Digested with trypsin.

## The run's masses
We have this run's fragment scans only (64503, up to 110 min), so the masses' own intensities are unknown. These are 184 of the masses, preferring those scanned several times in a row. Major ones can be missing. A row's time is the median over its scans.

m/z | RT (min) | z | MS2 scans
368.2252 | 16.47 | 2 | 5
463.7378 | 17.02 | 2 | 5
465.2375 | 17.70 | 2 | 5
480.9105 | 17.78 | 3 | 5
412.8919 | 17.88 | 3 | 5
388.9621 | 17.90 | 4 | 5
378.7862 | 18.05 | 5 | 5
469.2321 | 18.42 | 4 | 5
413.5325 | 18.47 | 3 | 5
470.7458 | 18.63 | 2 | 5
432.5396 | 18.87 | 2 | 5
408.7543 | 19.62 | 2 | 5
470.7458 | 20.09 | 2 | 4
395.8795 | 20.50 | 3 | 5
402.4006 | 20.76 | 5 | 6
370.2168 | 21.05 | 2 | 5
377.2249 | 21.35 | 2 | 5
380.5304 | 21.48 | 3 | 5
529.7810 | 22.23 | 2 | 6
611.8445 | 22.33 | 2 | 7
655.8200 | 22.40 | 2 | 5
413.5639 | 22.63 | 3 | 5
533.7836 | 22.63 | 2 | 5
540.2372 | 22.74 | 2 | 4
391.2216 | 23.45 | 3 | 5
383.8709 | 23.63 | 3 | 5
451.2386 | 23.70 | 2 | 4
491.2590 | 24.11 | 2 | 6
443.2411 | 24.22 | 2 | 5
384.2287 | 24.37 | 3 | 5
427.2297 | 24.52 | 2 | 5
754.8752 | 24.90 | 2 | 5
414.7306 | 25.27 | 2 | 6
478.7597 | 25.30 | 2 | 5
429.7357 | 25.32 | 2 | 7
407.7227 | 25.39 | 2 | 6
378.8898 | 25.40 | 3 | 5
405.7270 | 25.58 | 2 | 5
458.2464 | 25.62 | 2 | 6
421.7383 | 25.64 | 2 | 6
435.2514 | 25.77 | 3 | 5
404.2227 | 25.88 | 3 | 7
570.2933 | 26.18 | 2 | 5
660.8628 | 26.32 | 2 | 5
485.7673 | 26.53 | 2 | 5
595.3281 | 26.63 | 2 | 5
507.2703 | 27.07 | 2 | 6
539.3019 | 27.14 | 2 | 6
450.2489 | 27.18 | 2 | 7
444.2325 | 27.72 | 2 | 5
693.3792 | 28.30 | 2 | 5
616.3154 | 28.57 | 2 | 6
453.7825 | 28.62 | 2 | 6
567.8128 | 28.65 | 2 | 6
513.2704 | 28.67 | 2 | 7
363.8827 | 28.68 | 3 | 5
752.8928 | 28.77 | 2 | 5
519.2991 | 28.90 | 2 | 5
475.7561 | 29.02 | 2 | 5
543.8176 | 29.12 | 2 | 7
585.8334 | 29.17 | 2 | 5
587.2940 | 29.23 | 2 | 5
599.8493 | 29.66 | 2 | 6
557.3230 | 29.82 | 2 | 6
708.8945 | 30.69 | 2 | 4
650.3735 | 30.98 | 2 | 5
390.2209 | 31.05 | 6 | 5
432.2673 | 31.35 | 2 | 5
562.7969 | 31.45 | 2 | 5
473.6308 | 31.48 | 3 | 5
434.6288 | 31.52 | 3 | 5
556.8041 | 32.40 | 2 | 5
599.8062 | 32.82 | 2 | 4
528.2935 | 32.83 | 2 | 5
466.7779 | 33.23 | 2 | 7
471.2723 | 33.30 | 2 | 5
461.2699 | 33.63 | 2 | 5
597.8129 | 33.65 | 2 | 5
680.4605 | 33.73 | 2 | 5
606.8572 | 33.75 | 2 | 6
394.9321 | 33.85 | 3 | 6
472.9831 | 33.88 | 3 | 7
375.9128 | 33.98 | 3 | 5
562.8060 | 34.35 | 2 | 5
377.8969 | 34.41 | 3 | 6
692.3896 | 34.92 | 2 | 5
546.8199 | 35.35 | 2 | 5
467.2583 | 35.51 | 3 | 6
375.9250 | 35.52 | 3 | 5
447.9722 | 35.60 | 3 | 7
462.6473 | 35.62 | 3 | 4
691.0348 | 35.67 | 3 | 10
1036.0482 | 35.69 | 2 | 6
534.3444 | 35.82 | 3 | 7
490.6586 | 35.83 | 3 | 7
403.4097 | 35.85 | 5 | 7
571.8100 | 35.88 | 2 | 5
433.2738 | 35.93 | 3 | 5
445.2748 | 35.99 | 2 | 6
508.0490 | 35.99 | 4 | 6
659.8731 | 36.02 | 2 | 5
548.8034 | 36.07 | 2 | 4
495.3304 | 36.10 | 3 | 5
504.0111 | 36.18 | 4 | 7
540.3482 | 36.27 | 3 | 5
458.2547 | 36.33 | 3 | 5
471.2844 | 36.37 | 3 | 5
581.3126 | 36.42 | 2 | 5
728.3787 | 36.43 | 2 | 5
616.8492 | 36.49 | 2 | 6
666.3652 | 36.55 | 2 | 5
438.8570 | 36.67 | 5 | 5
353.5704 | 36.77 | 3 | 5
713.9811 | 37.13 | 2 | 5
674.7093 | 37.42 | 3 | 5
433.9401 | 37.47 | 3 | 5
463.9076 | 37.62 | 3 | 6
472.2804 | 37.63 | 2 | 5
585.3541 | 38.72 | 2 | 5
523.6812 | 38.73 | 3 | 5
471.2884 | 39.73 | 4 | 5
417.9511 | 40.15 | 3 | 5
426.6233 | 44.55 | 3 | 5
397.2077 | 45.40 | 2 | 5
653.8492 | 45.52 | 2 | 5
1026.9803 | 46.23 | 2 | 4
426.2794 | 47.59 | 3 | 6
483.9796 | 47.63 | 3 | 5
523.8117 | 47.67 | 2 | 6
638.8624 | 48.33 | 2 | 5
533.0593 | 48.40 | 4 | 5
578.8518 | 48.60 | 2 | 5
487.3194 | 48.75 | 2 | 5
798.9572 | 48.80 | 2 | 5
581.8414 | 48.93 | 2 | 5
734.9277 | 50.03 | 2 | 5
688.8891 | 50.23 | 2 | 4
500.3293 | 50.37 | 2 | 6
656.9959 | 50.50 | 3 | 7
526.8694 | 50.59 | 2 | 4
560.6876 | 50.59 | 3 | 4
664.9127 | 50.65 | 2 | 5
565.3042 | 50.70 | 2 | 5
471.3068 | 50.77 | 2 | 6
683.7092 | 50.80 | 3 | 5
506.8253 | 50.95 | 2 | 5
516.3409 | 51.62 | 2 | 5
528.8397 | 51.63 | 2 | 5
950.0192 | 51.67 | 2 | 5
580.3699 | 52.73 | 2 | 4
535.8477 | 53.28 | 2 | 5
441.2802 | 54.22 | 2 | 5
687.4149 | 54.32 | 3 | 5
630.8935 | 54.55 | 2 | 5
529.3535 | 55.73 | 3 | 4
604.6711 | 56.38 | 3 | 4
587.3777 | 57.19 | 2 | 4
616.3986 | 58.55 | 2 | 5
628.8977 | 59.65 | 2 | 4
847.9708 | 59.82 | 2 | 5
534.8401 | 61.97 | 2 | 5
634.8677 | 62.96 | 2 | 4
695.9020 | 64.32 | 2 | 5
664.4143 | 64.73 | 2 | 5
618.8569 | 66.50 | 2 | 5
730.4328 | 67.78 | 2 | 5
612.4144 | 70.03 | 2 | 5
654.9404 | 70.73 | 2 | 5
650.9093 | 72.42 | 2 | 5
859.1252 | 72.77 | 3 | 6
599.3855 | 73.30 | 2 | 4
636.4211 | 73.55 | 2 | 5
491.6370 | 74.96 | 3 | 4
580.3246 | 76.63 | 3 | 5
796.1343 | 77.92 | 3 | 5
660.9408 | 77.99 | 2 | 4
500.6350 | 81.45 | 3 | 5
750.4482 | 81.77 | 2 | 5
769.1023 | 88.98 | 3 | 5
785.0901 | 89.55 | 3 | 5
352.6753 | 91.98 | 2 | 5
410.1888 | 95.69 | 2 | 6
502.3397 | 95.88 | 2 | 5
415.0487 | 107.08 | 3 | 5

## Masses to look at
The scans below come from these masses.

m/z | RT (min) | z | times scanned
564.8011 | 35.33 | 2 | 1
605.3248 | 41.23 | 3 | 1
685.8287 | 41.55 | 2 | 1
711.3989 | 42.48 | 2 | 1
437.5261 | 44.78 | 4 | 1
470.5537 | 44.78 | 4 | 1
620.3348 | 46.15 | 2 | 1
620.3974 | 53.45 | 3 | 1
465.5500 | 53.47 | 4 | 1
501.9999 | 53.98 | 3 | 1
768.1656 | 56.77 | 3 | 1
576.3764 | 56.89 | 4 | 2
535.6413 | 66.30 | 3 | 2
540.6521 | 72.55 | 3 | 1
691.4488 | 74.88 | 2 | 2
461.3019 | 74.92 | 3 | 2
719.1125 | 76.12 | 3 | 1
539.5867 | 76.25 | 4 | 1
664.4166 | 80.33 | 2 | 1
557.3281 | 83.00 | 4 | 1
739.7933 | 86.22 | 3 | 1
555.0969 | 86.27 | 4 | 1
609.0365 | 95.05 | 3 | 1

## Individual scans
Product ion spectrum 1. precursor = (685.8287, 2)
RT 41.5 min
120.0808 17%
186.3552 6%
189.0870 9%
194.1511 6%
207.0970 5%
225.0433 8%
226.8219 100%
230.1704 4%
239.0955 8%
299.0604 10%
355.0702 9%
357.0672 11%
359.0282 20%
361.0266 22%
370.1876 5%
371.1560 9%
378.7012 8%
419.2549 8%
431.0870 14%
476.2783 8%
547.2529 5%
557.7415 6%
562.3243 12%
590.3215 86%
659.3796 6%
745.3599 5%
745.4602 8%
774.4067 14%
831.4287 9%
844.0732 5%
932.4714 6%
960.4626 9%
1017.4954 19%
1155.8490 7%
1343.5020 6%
Rank 1: [TMTpro]-NGNPSGEGFTS (0.99)
Annotated peaks: Imm-F 120.0808; y2-18 189.0870; y2 207.0970; int PSGE 371.1560; b1 419.2549; b2 476.2783; a3 562.3243; b3 590.3215; b5 774.4067; b6 831.4287; a7 932.4714; b7 960.4626; b8 1017.4954

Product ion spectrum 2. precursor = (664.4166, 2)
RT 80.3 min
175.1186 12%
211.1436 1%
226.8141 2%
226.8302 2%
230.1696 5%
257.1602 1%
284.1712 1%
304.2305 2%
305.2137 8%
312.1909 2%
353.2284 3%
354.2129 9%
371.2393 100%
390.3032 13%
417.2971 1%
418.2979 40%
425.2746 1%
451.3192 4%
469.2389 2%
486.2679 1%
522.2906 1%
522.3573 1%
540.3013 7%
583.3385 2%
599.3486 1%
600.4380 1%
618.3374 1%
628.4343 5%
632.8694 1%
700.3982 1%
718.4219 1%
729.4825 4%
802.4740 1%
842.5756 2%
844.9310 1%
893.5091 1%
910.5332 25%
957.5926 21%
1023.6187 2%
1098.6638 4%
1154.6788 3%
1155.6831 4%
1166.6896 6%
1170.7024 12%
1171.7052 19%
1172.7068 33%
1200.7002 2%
Rank 1: [TMTpro]-LPLTLDPVR (0.99)
Annotated peaks: y1 175.1186; int PL 211.1436; y2-17 257.1602; whole tag 305.2137; int PLT 312.1909; y3-18 353.2284; y3-17 354.2129; y3 371.2393; a1 390.3032; b1 418.2979; int PLTL 425.2746; y4-17 469.2389; y4 486.2679; int PLTLD 540.3013; y5 599.3486; a3 600.4380; b3 628.4343; y6 700.3982; b4 729.4825; y8-17 893.5091; y8 910.5332; b6 957.5926

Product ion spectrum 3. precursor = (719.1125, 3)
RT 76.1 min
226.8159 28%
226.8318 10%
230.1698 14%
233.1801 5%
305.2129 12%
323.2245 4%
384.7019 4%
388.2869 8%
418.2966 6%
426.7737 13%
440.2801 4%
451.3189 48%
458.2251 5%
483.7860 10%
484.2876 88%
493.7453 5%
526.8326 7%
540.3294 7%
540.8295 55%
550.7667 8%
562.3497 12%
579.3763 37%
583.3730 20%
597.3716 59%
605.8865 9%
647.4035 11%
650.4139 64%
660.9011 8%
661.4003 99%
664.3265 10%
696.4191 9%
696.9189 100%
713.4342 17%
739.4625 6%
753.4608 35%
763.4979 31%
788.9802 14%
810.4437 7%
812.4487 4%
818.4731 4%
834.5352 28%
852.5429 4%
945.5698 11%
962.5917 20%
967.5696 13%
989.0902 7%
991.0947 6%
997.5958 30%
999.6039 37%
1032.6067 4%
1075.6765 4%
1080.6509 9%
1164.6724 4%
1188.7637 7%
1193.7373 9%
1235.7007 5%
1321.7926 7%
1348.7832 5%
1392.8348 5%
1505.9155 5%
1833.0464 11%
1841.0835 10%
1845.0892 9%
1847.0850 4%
Rank 1: [TMTpro]-K[TMTpro]DDLIQALAQK[TMTpro] (0.99)
Annotated peaks: whole tag 305.2129; b2^2 426.7737; y1 451.3189; b3^2 484.2876; b4^2 540.8295; y2-17 562.3497; y2 579.3763; b5^2 597.3716; y3 650.4139; b6^2 661.4003; b7^2 696.9189; p-17^3 713.4342; b8^2 753.4608; y4 763.4979; b9^2 788.9802; y5 834.5352; b2 852.5429; y6-17 945.5698; y6 962.5917; b3 967.5696; y7 1075.6765; b4 1080.6509; y8 1188.7637; b5 1193.7373; b6 1321.7926; b7 1392.8348; b8 1505.9155

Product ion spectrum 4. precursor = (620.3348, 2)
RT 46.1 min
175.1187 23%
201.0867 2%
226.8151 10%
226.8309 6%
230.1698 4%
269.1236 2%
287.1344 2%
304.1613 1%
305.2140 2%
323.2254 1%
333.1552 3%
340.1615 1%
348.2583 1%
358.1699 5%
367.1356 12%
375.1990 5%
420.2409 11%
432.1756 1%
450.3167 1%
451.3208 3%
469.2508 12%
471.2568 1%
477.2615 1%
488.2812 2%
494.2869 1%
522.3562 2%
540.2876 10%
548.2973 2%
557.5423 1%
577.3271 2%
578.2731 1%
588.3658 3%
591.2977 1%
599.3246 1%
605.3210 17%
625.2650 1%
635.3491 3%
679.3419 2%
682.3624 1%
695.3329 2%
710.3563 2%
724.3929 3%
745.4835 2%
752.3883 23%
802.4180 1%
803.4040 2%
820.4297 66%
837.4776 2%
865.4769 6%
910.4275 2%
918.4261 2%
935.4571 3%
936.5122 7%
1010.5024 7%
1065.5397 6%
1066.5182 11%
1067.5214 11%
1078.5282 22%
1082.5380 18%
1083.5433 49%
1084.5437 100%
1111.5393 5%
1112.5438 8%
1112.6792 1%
Rank 1: [TMTpro]-DGQFIAER (0.99)
Annotated peaks: y1 175.1187; y2-17 287.1344; y2 304.1613; whole tag 305.2140; int GQF 333.1552; y3-17 358.1699; y3 375.1990; b1 420.2409; y4-17 471.2568; b2 477.2615; y4 488.2812; a3 577.3271; b3 605.3210; y5 635.3491; a4 724.3929; b4 752.3883; y7-18 802.4180; y7-17 803.4040; y7 820.4297; a5 837.4776; b5 865.4769; b6 936.5122

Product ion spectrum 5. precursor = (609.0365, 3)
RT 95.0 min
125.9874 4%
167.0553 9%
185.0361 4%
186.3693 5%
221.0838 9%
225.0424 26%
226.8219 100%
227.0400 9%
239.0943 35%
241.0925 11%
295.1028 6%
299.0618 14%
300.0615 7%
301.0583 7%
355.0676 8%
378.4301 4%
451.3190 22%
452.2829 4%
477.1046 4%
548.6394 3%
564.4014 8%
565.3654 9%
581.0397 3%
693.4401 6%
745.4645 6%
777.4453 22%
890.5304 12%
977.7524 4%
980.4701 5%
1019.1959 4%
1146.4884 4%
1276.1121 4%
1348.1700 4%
Rank 1: [TMTpro]-FLPDLLEELK[TMTpro] (0.99)
Annotated peaks: y1 451.3190; b1 452.2829; y2 564.4014; b2 565.3654; y3 693.4401; b4 777.4453; b5 890.5304

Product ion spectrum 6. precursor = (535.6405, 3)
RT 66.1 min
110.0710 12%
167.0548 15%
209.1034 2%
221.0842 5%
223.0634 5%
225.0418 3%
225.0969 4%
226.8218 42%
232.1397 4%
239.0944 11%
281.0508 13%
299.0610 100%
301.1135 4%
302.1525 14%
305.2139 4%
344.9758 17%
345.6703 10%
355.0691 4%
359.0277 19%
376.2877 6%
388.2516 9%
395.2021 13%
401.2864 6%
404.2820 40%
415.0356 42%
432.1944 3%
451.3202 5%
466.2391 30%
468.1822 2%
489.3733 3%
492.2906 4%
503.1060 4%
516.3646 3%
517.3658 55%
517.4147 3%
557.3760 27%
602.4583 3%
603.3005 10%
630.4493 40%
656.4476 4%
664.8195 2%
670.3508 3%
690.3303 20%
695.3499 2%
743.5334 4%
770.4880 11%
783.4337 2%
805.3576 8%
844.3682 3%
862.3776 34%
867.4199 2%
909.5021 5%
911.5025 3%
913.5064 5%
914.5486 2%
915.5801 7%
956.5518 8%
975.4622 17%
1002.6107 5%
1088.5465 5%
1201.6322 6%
Rank 1: [TMTpro]-VLLLGDSHAYGR (0.99)
Annotated peaks: Imm-H 110.0710; int HA 209.1034; int SH 225.0969; y2 232.1397; y5^2 302.1525; whole tag 305.2139; y6^2 345.6703; a1 376.2877; y3 395.2021; b1 404.2820; y4 466.2391; a2 489.3733; b2 517.3658; a3 602.4583; y5 603.3005; b3 630.4493; y6 690.3303; b4 743.5334; y7 805.3576; y8-18 844.3682; y8 862.3776; b6 915.5801; y9 975.4622; b7 1002.6107; y10 1088.5465; y11 1201.6322

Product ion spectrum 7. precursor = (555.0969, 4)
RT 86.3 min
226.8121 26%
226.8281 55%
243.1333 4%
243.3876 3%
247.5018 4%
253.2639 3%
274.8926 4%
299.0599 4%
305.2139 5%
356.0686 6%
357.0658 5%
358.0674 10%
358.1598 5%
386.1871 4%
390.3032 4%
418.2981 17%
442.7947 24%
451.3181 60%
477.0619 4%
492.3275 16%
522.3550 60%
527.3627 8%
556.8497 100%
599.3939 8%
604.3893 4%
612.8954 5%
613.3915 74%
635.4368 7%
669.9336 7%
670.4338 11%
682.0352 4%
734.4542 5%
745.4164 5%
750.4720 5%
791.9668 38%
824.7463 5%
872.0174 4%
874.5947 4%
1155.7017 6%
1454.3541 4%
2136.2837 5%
Rank 1: [TMTpro]-FK[TMTpro]VELIEDLAK[TMTpro] (0.99)
Annotated peaks: int EL 243.1333; whole tag 305.2139; int IED 358.1598; b2^2 442.7947; y1 451.3181; b3^2 492.3275; y2 522.3550; b4^2 556.8497; b5-18^2 604.3893; b5^2 613.3915; y3 635.4368; b6^2 669.9336; b6^2 iso1 670.4338; b7^2 734.4542; y4 750.4720; b8^2 791.9668

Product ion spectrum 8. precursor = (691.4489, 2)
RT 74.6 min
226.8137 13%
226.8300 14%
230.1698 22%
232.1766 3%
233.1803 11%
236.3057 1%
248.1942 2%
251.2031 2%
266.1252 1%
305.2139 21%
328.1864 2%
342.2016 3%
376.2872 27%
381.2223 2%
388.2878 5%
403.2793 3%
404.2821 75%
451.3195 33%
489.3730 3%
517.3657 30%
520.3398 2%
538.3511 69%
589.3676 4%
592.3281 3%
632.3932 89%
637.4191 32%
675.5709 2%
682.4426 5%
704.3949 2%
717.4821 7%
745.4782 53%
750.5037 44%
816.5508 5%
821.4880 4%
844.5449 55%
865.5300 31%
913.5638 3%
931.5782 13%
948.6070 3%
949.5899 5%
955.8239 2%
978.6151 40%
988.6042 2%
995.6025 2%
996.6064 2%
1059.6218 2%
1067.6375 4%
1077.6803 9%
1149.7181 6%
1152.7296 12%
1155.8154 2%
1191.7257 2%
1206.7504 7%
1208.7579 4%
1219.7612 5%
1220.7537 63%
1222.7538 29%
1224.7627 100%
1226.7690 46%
Rank 1: [TMTpro]-VIDLVSK[TMTpro] (0.80); [TMTpro]-VIDIVSK[TMTpro] (0.20)
The I/L forms fit the peaks equally well.
Annotated peaks (first sequence): whole tag 305.2139; int DLV 328.1864; int IDL 342.2016; a1 376.2872; b1 404.2821; y1 451.3195; a2 489.3730; b2 517.3657; y2-18 520.3398; y2 538.3511; b3 632.3932; y3 637.4191; p-18^2 682.4426; a4 717.4821; b4 745.4782; y4 750.5037; a5 816.5508; b5 844.5449; y5 865.5300; b6-18 913.5638; b6 931.5782; y6 978.6151

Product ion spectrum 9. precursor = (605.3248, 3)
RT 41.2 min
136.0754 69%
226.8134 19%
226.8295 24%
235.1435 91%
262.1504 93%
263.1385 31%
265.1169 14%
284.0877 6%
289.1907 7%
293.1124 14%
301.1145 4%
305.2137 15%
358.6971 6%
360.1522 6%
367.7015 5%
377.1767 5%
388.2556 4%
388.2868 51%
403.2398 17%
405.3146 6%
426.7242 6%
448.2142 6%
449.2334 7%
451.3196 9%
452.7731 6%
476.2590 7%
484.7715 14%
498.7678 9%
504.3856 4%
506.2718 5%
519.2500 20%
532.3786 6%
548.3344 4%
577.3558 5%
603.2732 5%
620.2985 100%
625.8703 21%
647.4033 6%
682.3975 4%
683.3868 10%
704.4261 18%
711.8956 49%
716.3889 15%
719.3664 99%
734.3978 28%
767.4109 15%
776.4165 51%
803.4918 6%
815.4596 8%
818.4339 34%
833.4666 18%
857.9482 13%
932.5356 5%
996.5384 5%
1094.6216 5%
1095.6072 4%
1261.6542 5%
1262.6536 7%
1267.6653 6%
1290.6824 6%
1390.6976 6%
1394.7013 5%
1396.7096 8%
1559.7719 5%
Rank 1: VYEGDK[TMTpro]VVTAADSR (0.99)
Annotated peaks: Imm-Y 136.0754; a2 235.1435; y2 262.1504; b2 263.1385; int YE-28 265.1169; int YE 293.1124; whole tag 305.2137; y3-17 360.1522; y3 377.1767; y4 448.2142; b6^2 498.7678; int K[TMTpro]V-28 504.3856; y5 519.2500; int K[TMTpro]V 532.3786; int DK[TMTpro] 548.3344; y6-17 603.2732; y6 620.2985; y9^2 625.8703; int DK[TMTpro]V 647.4033; y10^2 683.3868; int GDK[TMTpro]V 704.4261; y11^2 711.8956; y7 719.3664; int EGDK[TMTpro] 734.3978; y12-18^2 767.4109; y12^2 776.4165; y8 818.4339; y13^2 857.9482; b6 996.5384; b7 1095.6072

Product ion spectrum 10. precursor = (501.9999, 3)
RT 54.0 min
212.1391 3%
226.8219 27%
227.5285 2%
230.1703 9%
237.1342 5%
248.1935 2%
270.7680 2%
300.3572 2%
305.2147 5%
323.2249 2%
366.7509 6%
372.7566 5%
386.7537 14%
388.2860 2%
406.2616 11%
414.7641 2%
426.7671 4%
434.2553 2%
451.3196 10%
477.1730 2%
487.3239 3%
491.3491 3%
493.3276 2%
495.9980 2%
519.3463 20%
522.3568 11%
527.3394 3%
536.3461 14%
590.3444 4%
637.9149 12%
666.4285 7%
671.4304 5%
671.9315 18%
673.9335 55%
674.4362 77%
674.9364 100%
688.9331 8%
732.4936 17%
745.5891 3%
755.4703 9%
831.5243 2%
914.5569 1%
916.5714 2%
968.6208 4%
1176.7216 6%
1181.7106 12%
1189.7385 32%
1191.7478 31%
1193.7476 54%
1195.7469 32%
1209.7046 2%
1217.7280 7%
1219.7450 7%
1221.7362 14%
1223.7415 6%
Rank 1: [TMTpro]-TIPRPLAK[TMTpro] (0.98)
Annotated peaks: whole tag 305.2147; y4^2 366.7509; b4^2 386.7537; b1 406.2616; b5-17^2 426.7671; y1 451.3196; a2 491.3491; y6^2 493.3276; p-18^3 495.9980; b2 519.3463; y2 522.3568; b7^2 527.3394; y4 732.4936; b4-17 755.4703; y6-17 968.6208

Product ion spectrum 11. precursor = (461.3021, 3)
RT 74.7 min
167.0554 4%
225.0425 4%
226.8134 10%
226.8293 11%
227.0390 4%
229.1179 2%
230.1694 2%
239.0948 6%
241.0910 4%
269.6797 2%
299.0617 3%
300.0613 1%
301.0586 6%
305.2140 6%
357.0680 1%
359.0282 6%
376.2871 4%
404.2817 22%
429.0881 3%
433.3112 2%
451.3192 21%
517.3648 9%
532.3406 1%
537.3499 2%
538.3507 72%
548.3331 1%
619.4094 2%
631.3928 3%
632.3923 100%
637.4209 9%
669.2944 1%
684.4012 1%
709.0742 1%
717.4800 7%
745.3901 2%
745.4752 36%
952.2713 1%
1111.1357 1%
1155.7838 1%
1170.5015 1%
Rank 1: [TMTpro]-VIDLVSK[TMTpro] (0.75); [TMTpro]-VIDIVSK[TMTpro] (0.20)
The I/L forms fit the peaks equally well.
Annotated peaks (first sequence): int ID 229.1179; y2^2 269.6797; whole tag 305.2140; a1 376.2871; b1 404.2817; y1-18 433.3112; y1 451.3192; b2 517.3648; y2 538.3507; y3-18 619.4094; b3 632.3923; y3 637.4209; a4 717.4800; b4 745.4752

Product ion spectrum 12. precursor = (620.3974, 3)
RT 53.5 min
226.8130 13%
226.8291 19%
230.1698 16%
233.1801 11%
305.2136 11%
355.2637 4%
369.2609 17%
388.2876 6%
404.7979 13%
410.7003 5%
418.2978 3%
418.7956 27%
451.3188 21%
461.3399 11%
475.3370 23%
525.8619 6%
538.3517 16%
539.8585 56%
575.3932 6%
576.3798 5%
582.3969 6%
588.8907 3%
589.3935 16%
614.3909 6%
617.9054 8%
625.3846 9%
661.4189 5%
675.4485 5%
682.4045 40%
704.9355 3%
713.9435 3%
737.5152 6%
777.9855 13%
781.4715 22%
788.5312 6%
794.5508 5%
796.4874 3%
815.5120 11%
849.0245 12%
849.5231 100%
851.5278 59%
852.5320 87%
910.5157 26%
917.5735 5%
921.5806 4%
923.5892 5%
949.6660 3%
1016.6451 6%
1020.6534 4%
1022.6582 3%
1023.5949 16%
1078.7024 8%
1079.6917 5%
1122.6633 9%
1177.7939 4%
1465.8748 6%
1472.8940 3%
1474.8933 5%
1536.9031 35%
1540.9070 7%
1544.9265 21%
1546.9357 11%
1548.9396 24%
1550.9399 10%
Rank 1: [TMTpro]-K[TMTpro]VIEVGSSK[TMTpro] (0.99)
Annotated peaks: whole tag 305.2136; b1^2 369.2609; b2^2 418.7956; y1 451.3188; b3^2 475.3370; y2 538.3517; b4^2 539.8585; b5^2 589.3935; p-18^3 614.3909; b6^2 617.9054; y3 625.3846; b7^2 661.4189; y4 682.4045; b8^2 704.9355; b1 737.5152; y5 781.4715; y6 910.5157; b3 949.6660; y7 1023.5949; b4 1078.7024; y8 1122.6633

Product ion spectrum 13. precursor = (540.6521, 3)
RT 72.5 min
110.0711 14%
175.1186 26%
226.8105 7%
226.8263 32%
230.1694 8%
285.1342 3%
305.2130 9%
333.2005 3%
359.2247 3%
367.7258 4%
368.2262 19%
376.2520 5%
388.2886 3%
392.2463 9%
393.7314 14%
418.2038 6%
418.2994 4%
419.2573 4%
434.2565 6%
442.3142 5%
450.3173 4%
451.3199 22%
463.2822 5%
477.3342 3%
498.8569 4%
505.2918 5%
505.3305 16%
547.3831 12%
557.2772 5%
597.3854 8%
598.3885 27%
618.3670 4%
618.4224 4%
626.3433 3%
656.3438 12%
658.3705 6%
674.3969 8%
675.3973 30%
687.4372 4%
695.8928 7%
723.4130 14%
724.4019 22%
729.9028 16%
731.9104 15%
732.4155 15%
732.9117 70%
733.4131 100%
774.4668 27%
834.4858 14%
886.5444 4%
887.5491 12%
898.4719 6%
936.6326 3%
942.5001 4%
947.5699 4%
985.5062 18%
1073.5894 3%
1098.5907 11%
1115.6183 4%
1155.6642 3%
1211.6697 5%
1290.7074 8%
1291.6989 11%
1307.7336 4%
Rank 1: [TMTpro]-SILSELVRQDR (0.99)
Annotated peaks: y1 175.1186; whole tag 305.2130; b1 392.2463; y6^2 393.7314; y3 418.2038; a2 477.3342; b2 505.3305; y4-17 557.2772; y5-17 656.3438; b4-18 687.4372; b10^2 723.4130; b5 834.4858; y7-17 898.4719; b6 947.5699; y8-17 985.5062; y9-17 1098.5907; y9 1115.6183; y10-17 1211.6697

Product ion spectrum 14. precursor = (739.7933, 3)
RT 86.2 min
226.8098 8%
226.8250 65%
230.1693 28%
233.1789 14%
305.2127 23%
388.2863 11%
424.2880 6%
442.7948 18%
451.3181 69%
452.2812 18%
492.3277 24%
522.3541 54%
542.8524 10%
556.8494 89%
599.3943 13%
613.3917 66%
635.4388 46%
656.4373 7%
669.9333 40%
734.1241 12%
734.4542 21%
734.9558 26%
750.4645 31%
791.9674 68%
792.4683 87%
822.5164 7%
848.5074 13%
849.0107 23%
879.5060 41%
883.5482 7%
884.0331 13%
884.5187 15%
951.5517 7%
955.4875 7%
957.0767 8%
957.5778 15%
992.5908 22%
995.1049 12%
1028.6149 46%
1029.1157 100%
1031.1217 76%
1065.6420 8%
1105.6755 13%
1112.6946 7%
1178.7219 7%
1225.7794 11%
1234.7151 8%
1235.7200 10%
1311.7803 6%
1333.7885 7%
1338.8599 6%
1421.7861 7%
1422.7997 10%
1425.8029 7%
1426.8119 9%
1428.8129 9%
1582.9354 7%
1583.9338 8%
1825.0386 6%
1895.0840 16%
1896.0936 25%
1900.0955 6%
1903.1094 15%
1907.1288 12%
Same neutral mass as scan 7, at another charge and at about the same time. Shared peaks include scan 7's b5^2, b6^2, b7^2, b8^2, y1, y2, y3 and y4.
Rank 1: [TMTpro]-FK[TMTpro]VELIEDLAK[TMTpro] (0.99)
Annotated peaks: whole tag 305.2127; a1 424.2880; b2^2 442.7948; y1 451.3181; b1 452.2812; b3^2 492.3277; y2 522.3541; b4^2 556.8494; b5^2 613.3917; y3 635.4388; b6^2 669.9333; b7^2 734.4542; b7^2 iso1 734.9558; y4 750.4645; b8^2 791.9674; b8^2 iso1 792.4683; b9^2 848.5074; b9^2 iso1 849.0107; y5 879.5060; y10^2 883.5482; b10^2 884.0331; y6 992.5908; y7 1105.6755; b4 1112.6946; b5 1225.7794; y8 1234.7151; y8 iso1 1235.7200; y9 1333.7885; b6 1338.8599; b8 1582.9354; b8 iso1 1583.9338

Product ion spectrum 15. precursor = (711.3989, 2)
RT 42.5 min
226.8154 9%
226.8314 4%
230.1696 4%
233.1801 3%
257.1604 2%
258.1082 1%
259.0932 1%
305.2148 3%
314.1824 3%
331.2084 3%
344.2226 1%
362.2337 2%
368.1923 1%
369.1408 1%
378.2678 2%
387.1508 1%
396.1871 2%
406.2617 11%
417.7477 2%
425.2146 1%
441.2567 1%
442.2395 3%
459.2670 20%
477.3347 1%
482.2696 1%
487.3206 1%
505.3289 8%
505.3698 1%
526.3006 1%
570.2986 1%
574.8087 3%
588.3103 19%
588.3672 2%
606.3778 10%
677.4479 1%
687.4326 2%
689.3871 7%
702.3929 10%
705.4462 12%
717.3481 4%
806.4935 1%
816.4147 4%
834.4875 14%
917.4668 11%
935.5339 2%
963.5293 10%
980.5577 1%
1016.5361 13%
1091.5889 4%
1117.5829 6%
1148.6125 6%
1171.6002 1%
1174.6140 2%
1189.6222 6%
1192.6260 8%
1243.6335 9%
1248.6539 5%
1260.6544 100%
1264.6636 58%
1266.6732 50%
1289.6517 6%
Rank 1: [TMTpro]-TVTVEEQGVR (0.99)
Annotated peaks: y2-17 257.1604; whole tag 305.2148; y3-17 314.1824; y3 331.2084; int EEQ-18 369.1408; a1 378.2678; int EEQ 387.1508; b1 406.2617; y4-18 441.2567; y4-17 442.2395; y4 459.2670; a2 477.3347; b2-18 487.3206; b2 505.3289; y5-18 570.2986; y5 588.3103; b3-18 588.3672; b3 606.3778; a4 677.4479; b4-18 687.4326; p-18^2 702.3929; b4 705.4462; y6 717.3481; a5 806.4935; y7 816.4147; b5 834.4875; y8 917.4668; a6 935.5339; b6 963.5293; y9 1016.5361; b7 1091.5889; b8 1148.6125

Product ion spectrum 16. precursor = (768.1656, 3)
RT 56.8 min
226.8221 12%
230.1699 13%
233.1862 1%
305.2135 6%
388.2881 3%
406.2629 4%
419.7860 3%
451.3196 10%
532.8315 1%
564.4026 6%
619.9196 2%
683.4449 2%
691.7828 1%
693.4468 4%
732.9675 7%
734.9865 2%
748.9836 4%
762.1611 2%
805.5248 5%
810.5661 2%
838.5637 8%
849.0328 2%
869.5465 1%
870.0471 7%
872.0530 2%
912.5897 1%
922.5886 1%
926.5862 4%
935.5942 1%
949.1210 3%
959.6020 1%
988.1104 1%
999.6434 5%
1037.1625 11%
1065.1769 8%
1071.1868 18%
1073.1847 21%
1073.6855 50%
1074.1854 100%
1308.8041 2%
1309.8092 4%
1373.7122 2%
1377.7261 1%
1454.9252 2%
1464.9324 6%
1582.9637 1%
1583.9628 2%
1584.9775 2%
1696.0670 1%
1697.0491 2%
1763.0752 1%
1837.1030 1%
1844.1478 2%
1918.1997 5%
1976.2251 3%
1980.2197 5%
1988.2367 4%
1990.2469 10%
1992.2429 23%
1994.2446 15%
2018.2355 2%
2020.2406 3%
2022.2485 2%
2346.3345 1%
Rank 1: [TMTpro]-TK[TMTpro]PEK[TMTpro]LELK[TMTpro] (0.99)
Annotated peaks: whole tag 305.2135; b1 406.2629; b2^2 419.7860; y1 451.3196; b4^2 532.8315; y2 564.4026; y5^2 619.9196; y3 693.4468; y7^2 732.9675; b5^2 748.9836; p-18^3 762.1611; b6^2 805.5248; a2 810.5661; b2 838.5637; b7^2 870.0471; b8^2 926.5862; y8^2 949.1210; y7 1464.9324

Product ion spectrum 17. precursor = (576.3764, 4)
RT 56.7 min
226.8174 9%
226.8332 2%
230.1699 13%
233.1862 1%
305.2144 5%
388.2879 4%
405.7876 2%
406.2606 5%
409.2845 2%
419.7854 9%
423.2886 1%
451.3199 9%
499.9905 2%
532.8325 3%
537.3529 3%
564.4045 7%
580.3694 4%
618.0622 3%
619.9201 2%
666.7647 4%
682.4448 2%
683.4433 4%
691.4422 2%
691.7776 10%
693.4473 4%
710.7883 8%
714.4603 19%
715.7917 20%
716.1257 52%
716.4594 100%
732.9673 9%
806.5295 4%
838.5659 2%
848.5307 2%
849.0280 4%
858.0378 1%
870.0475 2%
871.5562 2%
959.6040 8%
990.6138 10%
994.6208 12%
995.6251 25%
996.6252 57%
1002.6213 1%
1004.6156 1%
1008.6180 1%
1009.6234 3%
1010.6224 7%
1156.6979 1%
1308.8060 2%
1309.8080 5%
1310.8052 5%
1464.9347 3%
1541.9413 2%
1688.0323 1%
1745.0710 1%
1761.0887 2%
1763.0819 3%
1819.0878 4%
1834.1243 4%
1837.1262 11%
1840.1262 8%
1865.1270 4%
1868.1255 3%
Same neutral mass as scan 16, in a different charge state and at about the same time. Shared peaks include that scan's b4^2, b7^2, y1, y2, y3, y5^2, y7 and y7^2.
Rank 1: [TMTpro]-TK[TMTpro]PEK[TMTpro]LELK[TMTpro] (0.90)
Annotated peaks: whole tag 305.2144; b1 406.2606; b2^2 419.7854; y1 451.3199; b4^2 532.8325; b6^3 537.3529; y2 564.4045; b7^3 580.3694; b8^3 618.0622; y5^2 619.9201; y3 693.4473; y7^2 732.9673; y4 806.5295; b2 838.5659; b7^2 870.0475; y7 1464.9347

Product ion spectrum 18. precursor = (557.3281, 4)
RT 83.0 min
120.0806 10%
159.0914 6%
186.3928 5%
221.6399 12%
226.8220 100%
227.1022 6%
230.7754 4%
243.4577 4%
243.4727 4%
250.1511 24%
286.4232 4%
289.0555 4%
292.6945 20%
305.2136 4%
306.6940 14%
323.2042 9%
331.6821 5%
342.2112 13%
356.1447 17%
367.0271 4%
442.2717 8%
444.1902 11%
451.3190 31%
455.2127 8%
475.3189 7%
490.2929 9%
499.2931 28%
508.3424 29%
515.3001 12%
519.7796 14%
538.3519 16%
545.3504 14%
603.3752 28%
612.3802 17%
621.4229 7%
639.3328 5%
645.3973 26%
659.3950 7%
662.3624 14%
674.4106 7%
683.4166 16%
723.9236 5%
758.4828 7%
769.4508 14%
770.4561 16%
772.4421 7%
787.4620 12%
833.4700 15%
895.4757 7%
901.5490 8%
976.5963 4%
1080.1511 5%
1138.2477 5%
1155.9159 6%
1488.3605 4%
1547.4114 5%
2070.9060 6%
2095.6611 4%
Rank 1: [TMTpro]-HGLAPEEVLAFIHGK[TMTpro] (0.99)
Annotated peaks: Imm-F 120.0806; b1^2 221.6399; int PE 227.1022; b2^2 250.1511; whole tag 305.2136; b3^2 306.6940; y3^2 323.2042; b4^2 342.2112; int PEE 356.1447; b1 442.2717; y1 451.3190; int PEEV 455.2127; b2 499.2931; y2 508.3424; y11^3 515.3001; b7^2 519.7796; b3 612.3802; int PEEVLA 639.3328; y3 645.3973; y9^2 659.3950; b4 683.4166; y10^2 723.9236; y4 758.4828; y11^2 772.4421; y6 976.5963

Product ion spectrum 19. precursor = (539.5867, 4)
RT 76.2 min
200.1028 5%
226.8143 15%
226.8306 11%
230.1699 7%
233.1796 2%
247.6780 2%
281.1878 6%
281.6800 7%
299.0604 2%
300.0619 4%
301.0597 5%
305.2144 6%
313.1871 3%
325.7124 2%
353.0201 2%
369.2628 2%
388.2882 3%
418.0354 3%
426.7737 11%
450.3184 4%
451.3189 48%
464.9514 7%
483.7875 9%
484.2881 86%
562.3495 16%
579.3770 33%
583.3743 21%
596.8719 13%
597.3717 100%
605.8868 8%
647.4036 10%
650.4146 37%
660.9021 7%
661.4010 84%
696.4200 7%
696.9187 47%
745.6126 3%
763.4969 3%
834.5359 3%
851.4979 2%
The same neutral mass as scan 3, at another charge and at about the same time. Recurring here: scan 3's b5^2, b6^2, b7^2, y1, y2, y3, y4 and y5.
Rank 1: [TMTpro]-K[TMTpro]DDLIQALAQK[TMTpro] (0.99)
Annotated peaks: int QA 200.1028; y2-17^2 281.6800; whole tag 305.2144; int IQA 313.1871; y3^2 325.7124; b1^2 369.2628; b2^2 426.7737; y1 451.3189; b3^2 484.2881; y2-17 562.3495; y2 579.3770; b5^2 597.3717; y3 650.4146; b6^2 661.4010; b7^2 696.9187; y4 763.4969; y5 834.5359

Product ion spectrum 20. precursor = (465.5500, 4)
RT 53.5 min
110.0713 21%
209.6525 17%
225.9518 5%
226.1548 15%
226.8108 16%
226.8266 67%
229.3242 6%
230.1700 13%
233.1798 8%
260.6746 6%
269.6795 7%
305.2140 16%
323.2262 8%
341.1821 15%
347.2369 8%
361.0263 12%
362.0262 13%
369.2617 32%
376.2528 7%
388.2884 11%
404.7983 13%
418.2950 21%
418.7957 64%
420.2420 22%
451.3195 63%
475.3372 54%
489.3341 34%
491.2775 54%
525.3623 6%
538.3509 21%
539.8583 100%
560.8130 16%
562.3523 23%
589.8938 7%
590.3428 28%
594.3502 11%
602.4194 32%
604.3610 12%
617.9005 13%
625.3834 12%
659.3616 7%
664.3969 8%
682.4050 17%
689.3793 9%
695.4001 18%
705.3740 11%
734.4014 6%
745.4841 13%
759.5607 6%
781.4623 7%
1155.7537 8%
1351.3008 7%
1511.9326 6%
Same neutral mass as scan 12, at another charge and at about the same time. Recurring here: that scan's b2^2, b3^2, b4^2, b6^2, y1, y2, y3 and y4.
Rank 1: [TMTpro]-K[TMTpro]VIEVGSSK[TMTpro] (0.99)
Annotated peaks: y2-18^2 260.6746; y2^2 269.6795; whole tag 305.2140; b1^2 369.2617; b2^2 418.7957; y1 451.3195; b3^2 475.3372; y2 538.3509; b4^2 539.8583; b6^2 617.9005; y3 625.3834; y4-18 664.3969; y4 682.4050

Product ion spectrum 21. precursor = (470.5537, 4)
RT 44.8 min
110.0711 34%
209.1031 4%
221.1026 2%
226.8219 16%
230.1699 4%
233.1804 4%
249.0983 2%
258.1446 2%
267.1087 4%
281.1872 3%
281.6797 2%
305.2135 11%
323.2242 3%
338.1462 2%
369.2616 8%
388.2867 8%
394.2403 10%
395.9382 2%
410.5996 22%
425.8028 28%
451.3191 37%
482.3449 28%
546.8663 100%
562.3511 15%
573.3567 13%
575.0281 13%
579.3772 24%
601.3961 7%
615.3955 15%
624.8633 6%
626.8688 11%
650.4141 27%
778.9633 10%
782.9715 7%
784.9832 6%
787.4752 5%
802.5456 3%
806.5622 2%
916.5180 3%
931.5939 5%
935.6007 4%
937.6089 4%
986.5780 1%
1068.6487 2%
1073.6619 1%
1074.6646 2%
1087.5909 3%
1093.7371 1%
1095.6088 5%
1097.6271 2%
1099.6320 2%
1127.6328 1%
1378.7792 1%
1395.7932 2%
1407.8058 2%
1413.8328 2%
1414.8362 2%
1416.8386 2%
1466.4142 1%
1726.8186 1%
Rank 1: [TMTpro]-K[TMTpro]LIEHAQK[TMTpro] (0.99)
Annotated peaks: Imm-H 110.0711; int HA 209.1031; int EH-18 249.0983; int EH 267.1087; y2-17^2 281.6797; whole tag 305.2135; int EHA 338.1462; b1^2 369.2616; y4^2 394.2403; b5^3 410.5996; b2^2 425.8028; y1 451.3191; b3^2 482.3449; b4^2 546.8663; y2-17 562.3511; y2 579.3772; b5^2 615.3955; y3 650.4141; y4 787.4752; y5 916.5180

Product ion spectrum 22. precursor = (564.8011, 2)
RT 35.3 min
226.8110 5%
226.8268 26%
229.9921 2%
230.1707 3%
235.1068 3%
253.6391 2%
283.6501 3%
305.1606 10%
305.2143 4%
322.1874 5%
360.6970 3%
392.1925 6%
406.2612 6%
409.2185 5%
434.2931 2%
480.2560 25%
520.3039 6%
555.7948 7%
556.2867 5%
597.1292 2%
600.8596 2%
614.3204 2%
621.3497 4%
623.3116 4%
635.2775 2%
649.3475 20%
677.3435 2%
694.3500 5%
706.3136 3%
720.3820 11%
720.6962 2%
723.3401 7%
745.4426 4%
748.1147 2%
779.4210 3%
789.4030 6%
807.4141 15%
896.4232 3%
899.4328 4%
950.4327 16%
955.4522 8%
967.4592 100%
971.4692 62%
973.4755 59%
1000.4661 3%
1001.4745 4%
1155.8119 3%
Rank 1: [TMTpro]-TNEASFR (0.99)
Annotated peaks: y2-17 305.1606; whole tag 305.2143; y2 322.1874; y3-17 392.1925; b1 406.2612; y3 409.2185; y4 480.2560; b2 520.3039; p-18^2 555.7948; p-17^2 556.2867; a3 621.3497; b3 649.3475; y6-17 706.3136; b4 720.3820; y6 723.3401; a5 779.4210; b5-18 789.4030; b5 807.4141

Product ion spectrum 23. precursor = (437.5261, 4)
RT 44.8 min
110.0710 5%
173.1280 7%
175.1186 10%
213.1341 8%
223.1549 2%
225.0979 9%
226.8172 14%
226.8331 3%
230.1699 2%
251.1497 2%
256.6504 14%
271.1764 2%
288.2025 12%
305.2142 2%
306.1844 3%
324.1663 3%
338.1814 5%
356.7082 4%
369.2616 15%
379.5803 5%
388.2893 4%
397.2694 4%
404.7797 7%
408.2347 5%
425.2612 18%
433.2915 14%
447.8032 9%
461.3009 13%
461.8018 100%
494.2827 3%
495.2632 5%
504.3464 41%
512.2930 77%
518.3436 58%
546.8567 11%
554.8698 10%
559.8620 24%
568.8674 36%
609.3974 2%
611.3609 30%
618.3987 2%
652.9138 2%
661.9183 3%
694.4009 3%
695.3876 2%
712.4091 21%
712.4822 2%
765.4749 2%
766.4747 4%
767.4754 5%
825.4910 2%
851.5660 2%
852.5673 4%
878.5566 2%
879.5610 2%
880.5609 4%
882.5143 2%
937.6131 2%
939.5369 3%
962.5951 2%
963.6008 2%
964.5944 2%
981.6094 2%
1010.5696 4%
Rank 1: [TMTpro]-K[TMTpro]AGGLTVSHLR (0.99)
Annotated peaks: Imm-H 110.0710; y1 175.1186; y3^2 213.1341; int HL-28 223.1549; int SH 225.0979; int HL 251.1497; y4^2 256.6504; y2-17 271.1764; y2 288.2025; whole tag 305.2142; y5^2 306.1844; int VSH 324.1663; int SHL 338.1814; y6^2 356.7082; b1^2 369.2616; b2^2 404.7797; y3-17 408.2347; y3 425.2612; b3^2 433.2915; b4^2 461.8018; y4-18 494.2827; y4-17 495.2632; y4 512.2930; b5^2 518.3436; b6-18^2 559.8620; b6^2 568.8674; b7-18^2 609.3974; y5 611.3609; b7^2 618.3987; b8-18^2 652.9138; b8^2 661.9183; y6-18 694.4009; y6-17 695.3876; y6 712.4091; y7 825.4910; y8 882.5143; y9 939.5369; y10 1010.5696

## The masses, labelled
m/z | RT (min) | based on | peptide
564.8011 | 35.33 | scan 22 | [TMTpro]-TNEASFR
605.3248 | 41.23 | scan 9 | VYEGDK[TMTpro]VVTAADSR
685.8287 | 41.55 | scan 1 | [TMTpro]-NGNPSGEGFTS
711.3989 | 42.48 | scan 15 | [TMTpro]-TVTVEEQGVR
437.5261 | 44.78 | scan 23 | [TMTpro]-K[TMTpro]AGGLTVSHLR
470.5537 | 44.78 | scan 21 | [TMTpro]-K[TMTpro]LIEHAQK[TMTpro]
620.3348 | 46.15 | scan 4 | [TMTpro]-DGQFIAER
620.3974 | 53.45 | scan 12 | [TMTpro]-K[TMTpro]VIEVGSSK[TMTpro]
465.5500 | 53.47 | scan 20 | [TMTpro]-K[TMTpro]VIEVGSSK[TMTpro]
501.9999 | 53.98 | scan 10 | [TMTpro]-TIPRPLAK[TMTpro]
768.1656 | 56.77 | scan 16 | [TMTpro]-TK[TMTpro]PEK[TMTpro]LELK[TMTpro]
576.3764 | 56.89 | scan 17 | [TMTpro]-TK[TMTpro]PEK[TMTpro]LELK[TMTpro]
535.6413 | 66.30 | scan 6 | [TMTpro]-VLLLGDSHAYGR
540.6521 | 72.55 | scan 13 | [TMTpro]-SILSELVRQDR
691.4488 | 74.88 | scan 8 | [TMTpro]-VIDLVSK[TMTpro] (I or L uncertain)
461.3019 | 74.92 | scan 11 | [TMTpro]-VIDLVSK[TMTpro] (I or L uncertain)
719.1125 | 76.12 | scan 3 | [TMTpro]-K[TMTpro]DDLIQALAQK[TMTpro]
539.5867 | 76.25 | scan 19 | [TMTpro]-K[TMTpro]DDLIQALAQK[TMTpro]
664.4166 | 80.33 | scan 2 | [TMTpro]-LPLTLDPVR
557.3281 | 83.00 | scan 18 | [TMTpro]-HGLAPEEVLAFIHGK[TMTpro]
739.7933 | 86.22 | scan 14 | [TMTpro]-FK[TMTpro]VELIEDLAK[TMTpro]
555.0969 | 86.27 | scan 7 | [TMTpro]-FK[TMTpro]VELIEDLAK[TMTpro]
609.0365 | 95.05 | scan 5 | [TMTpro]-FLPDLLEELK[TMTpro]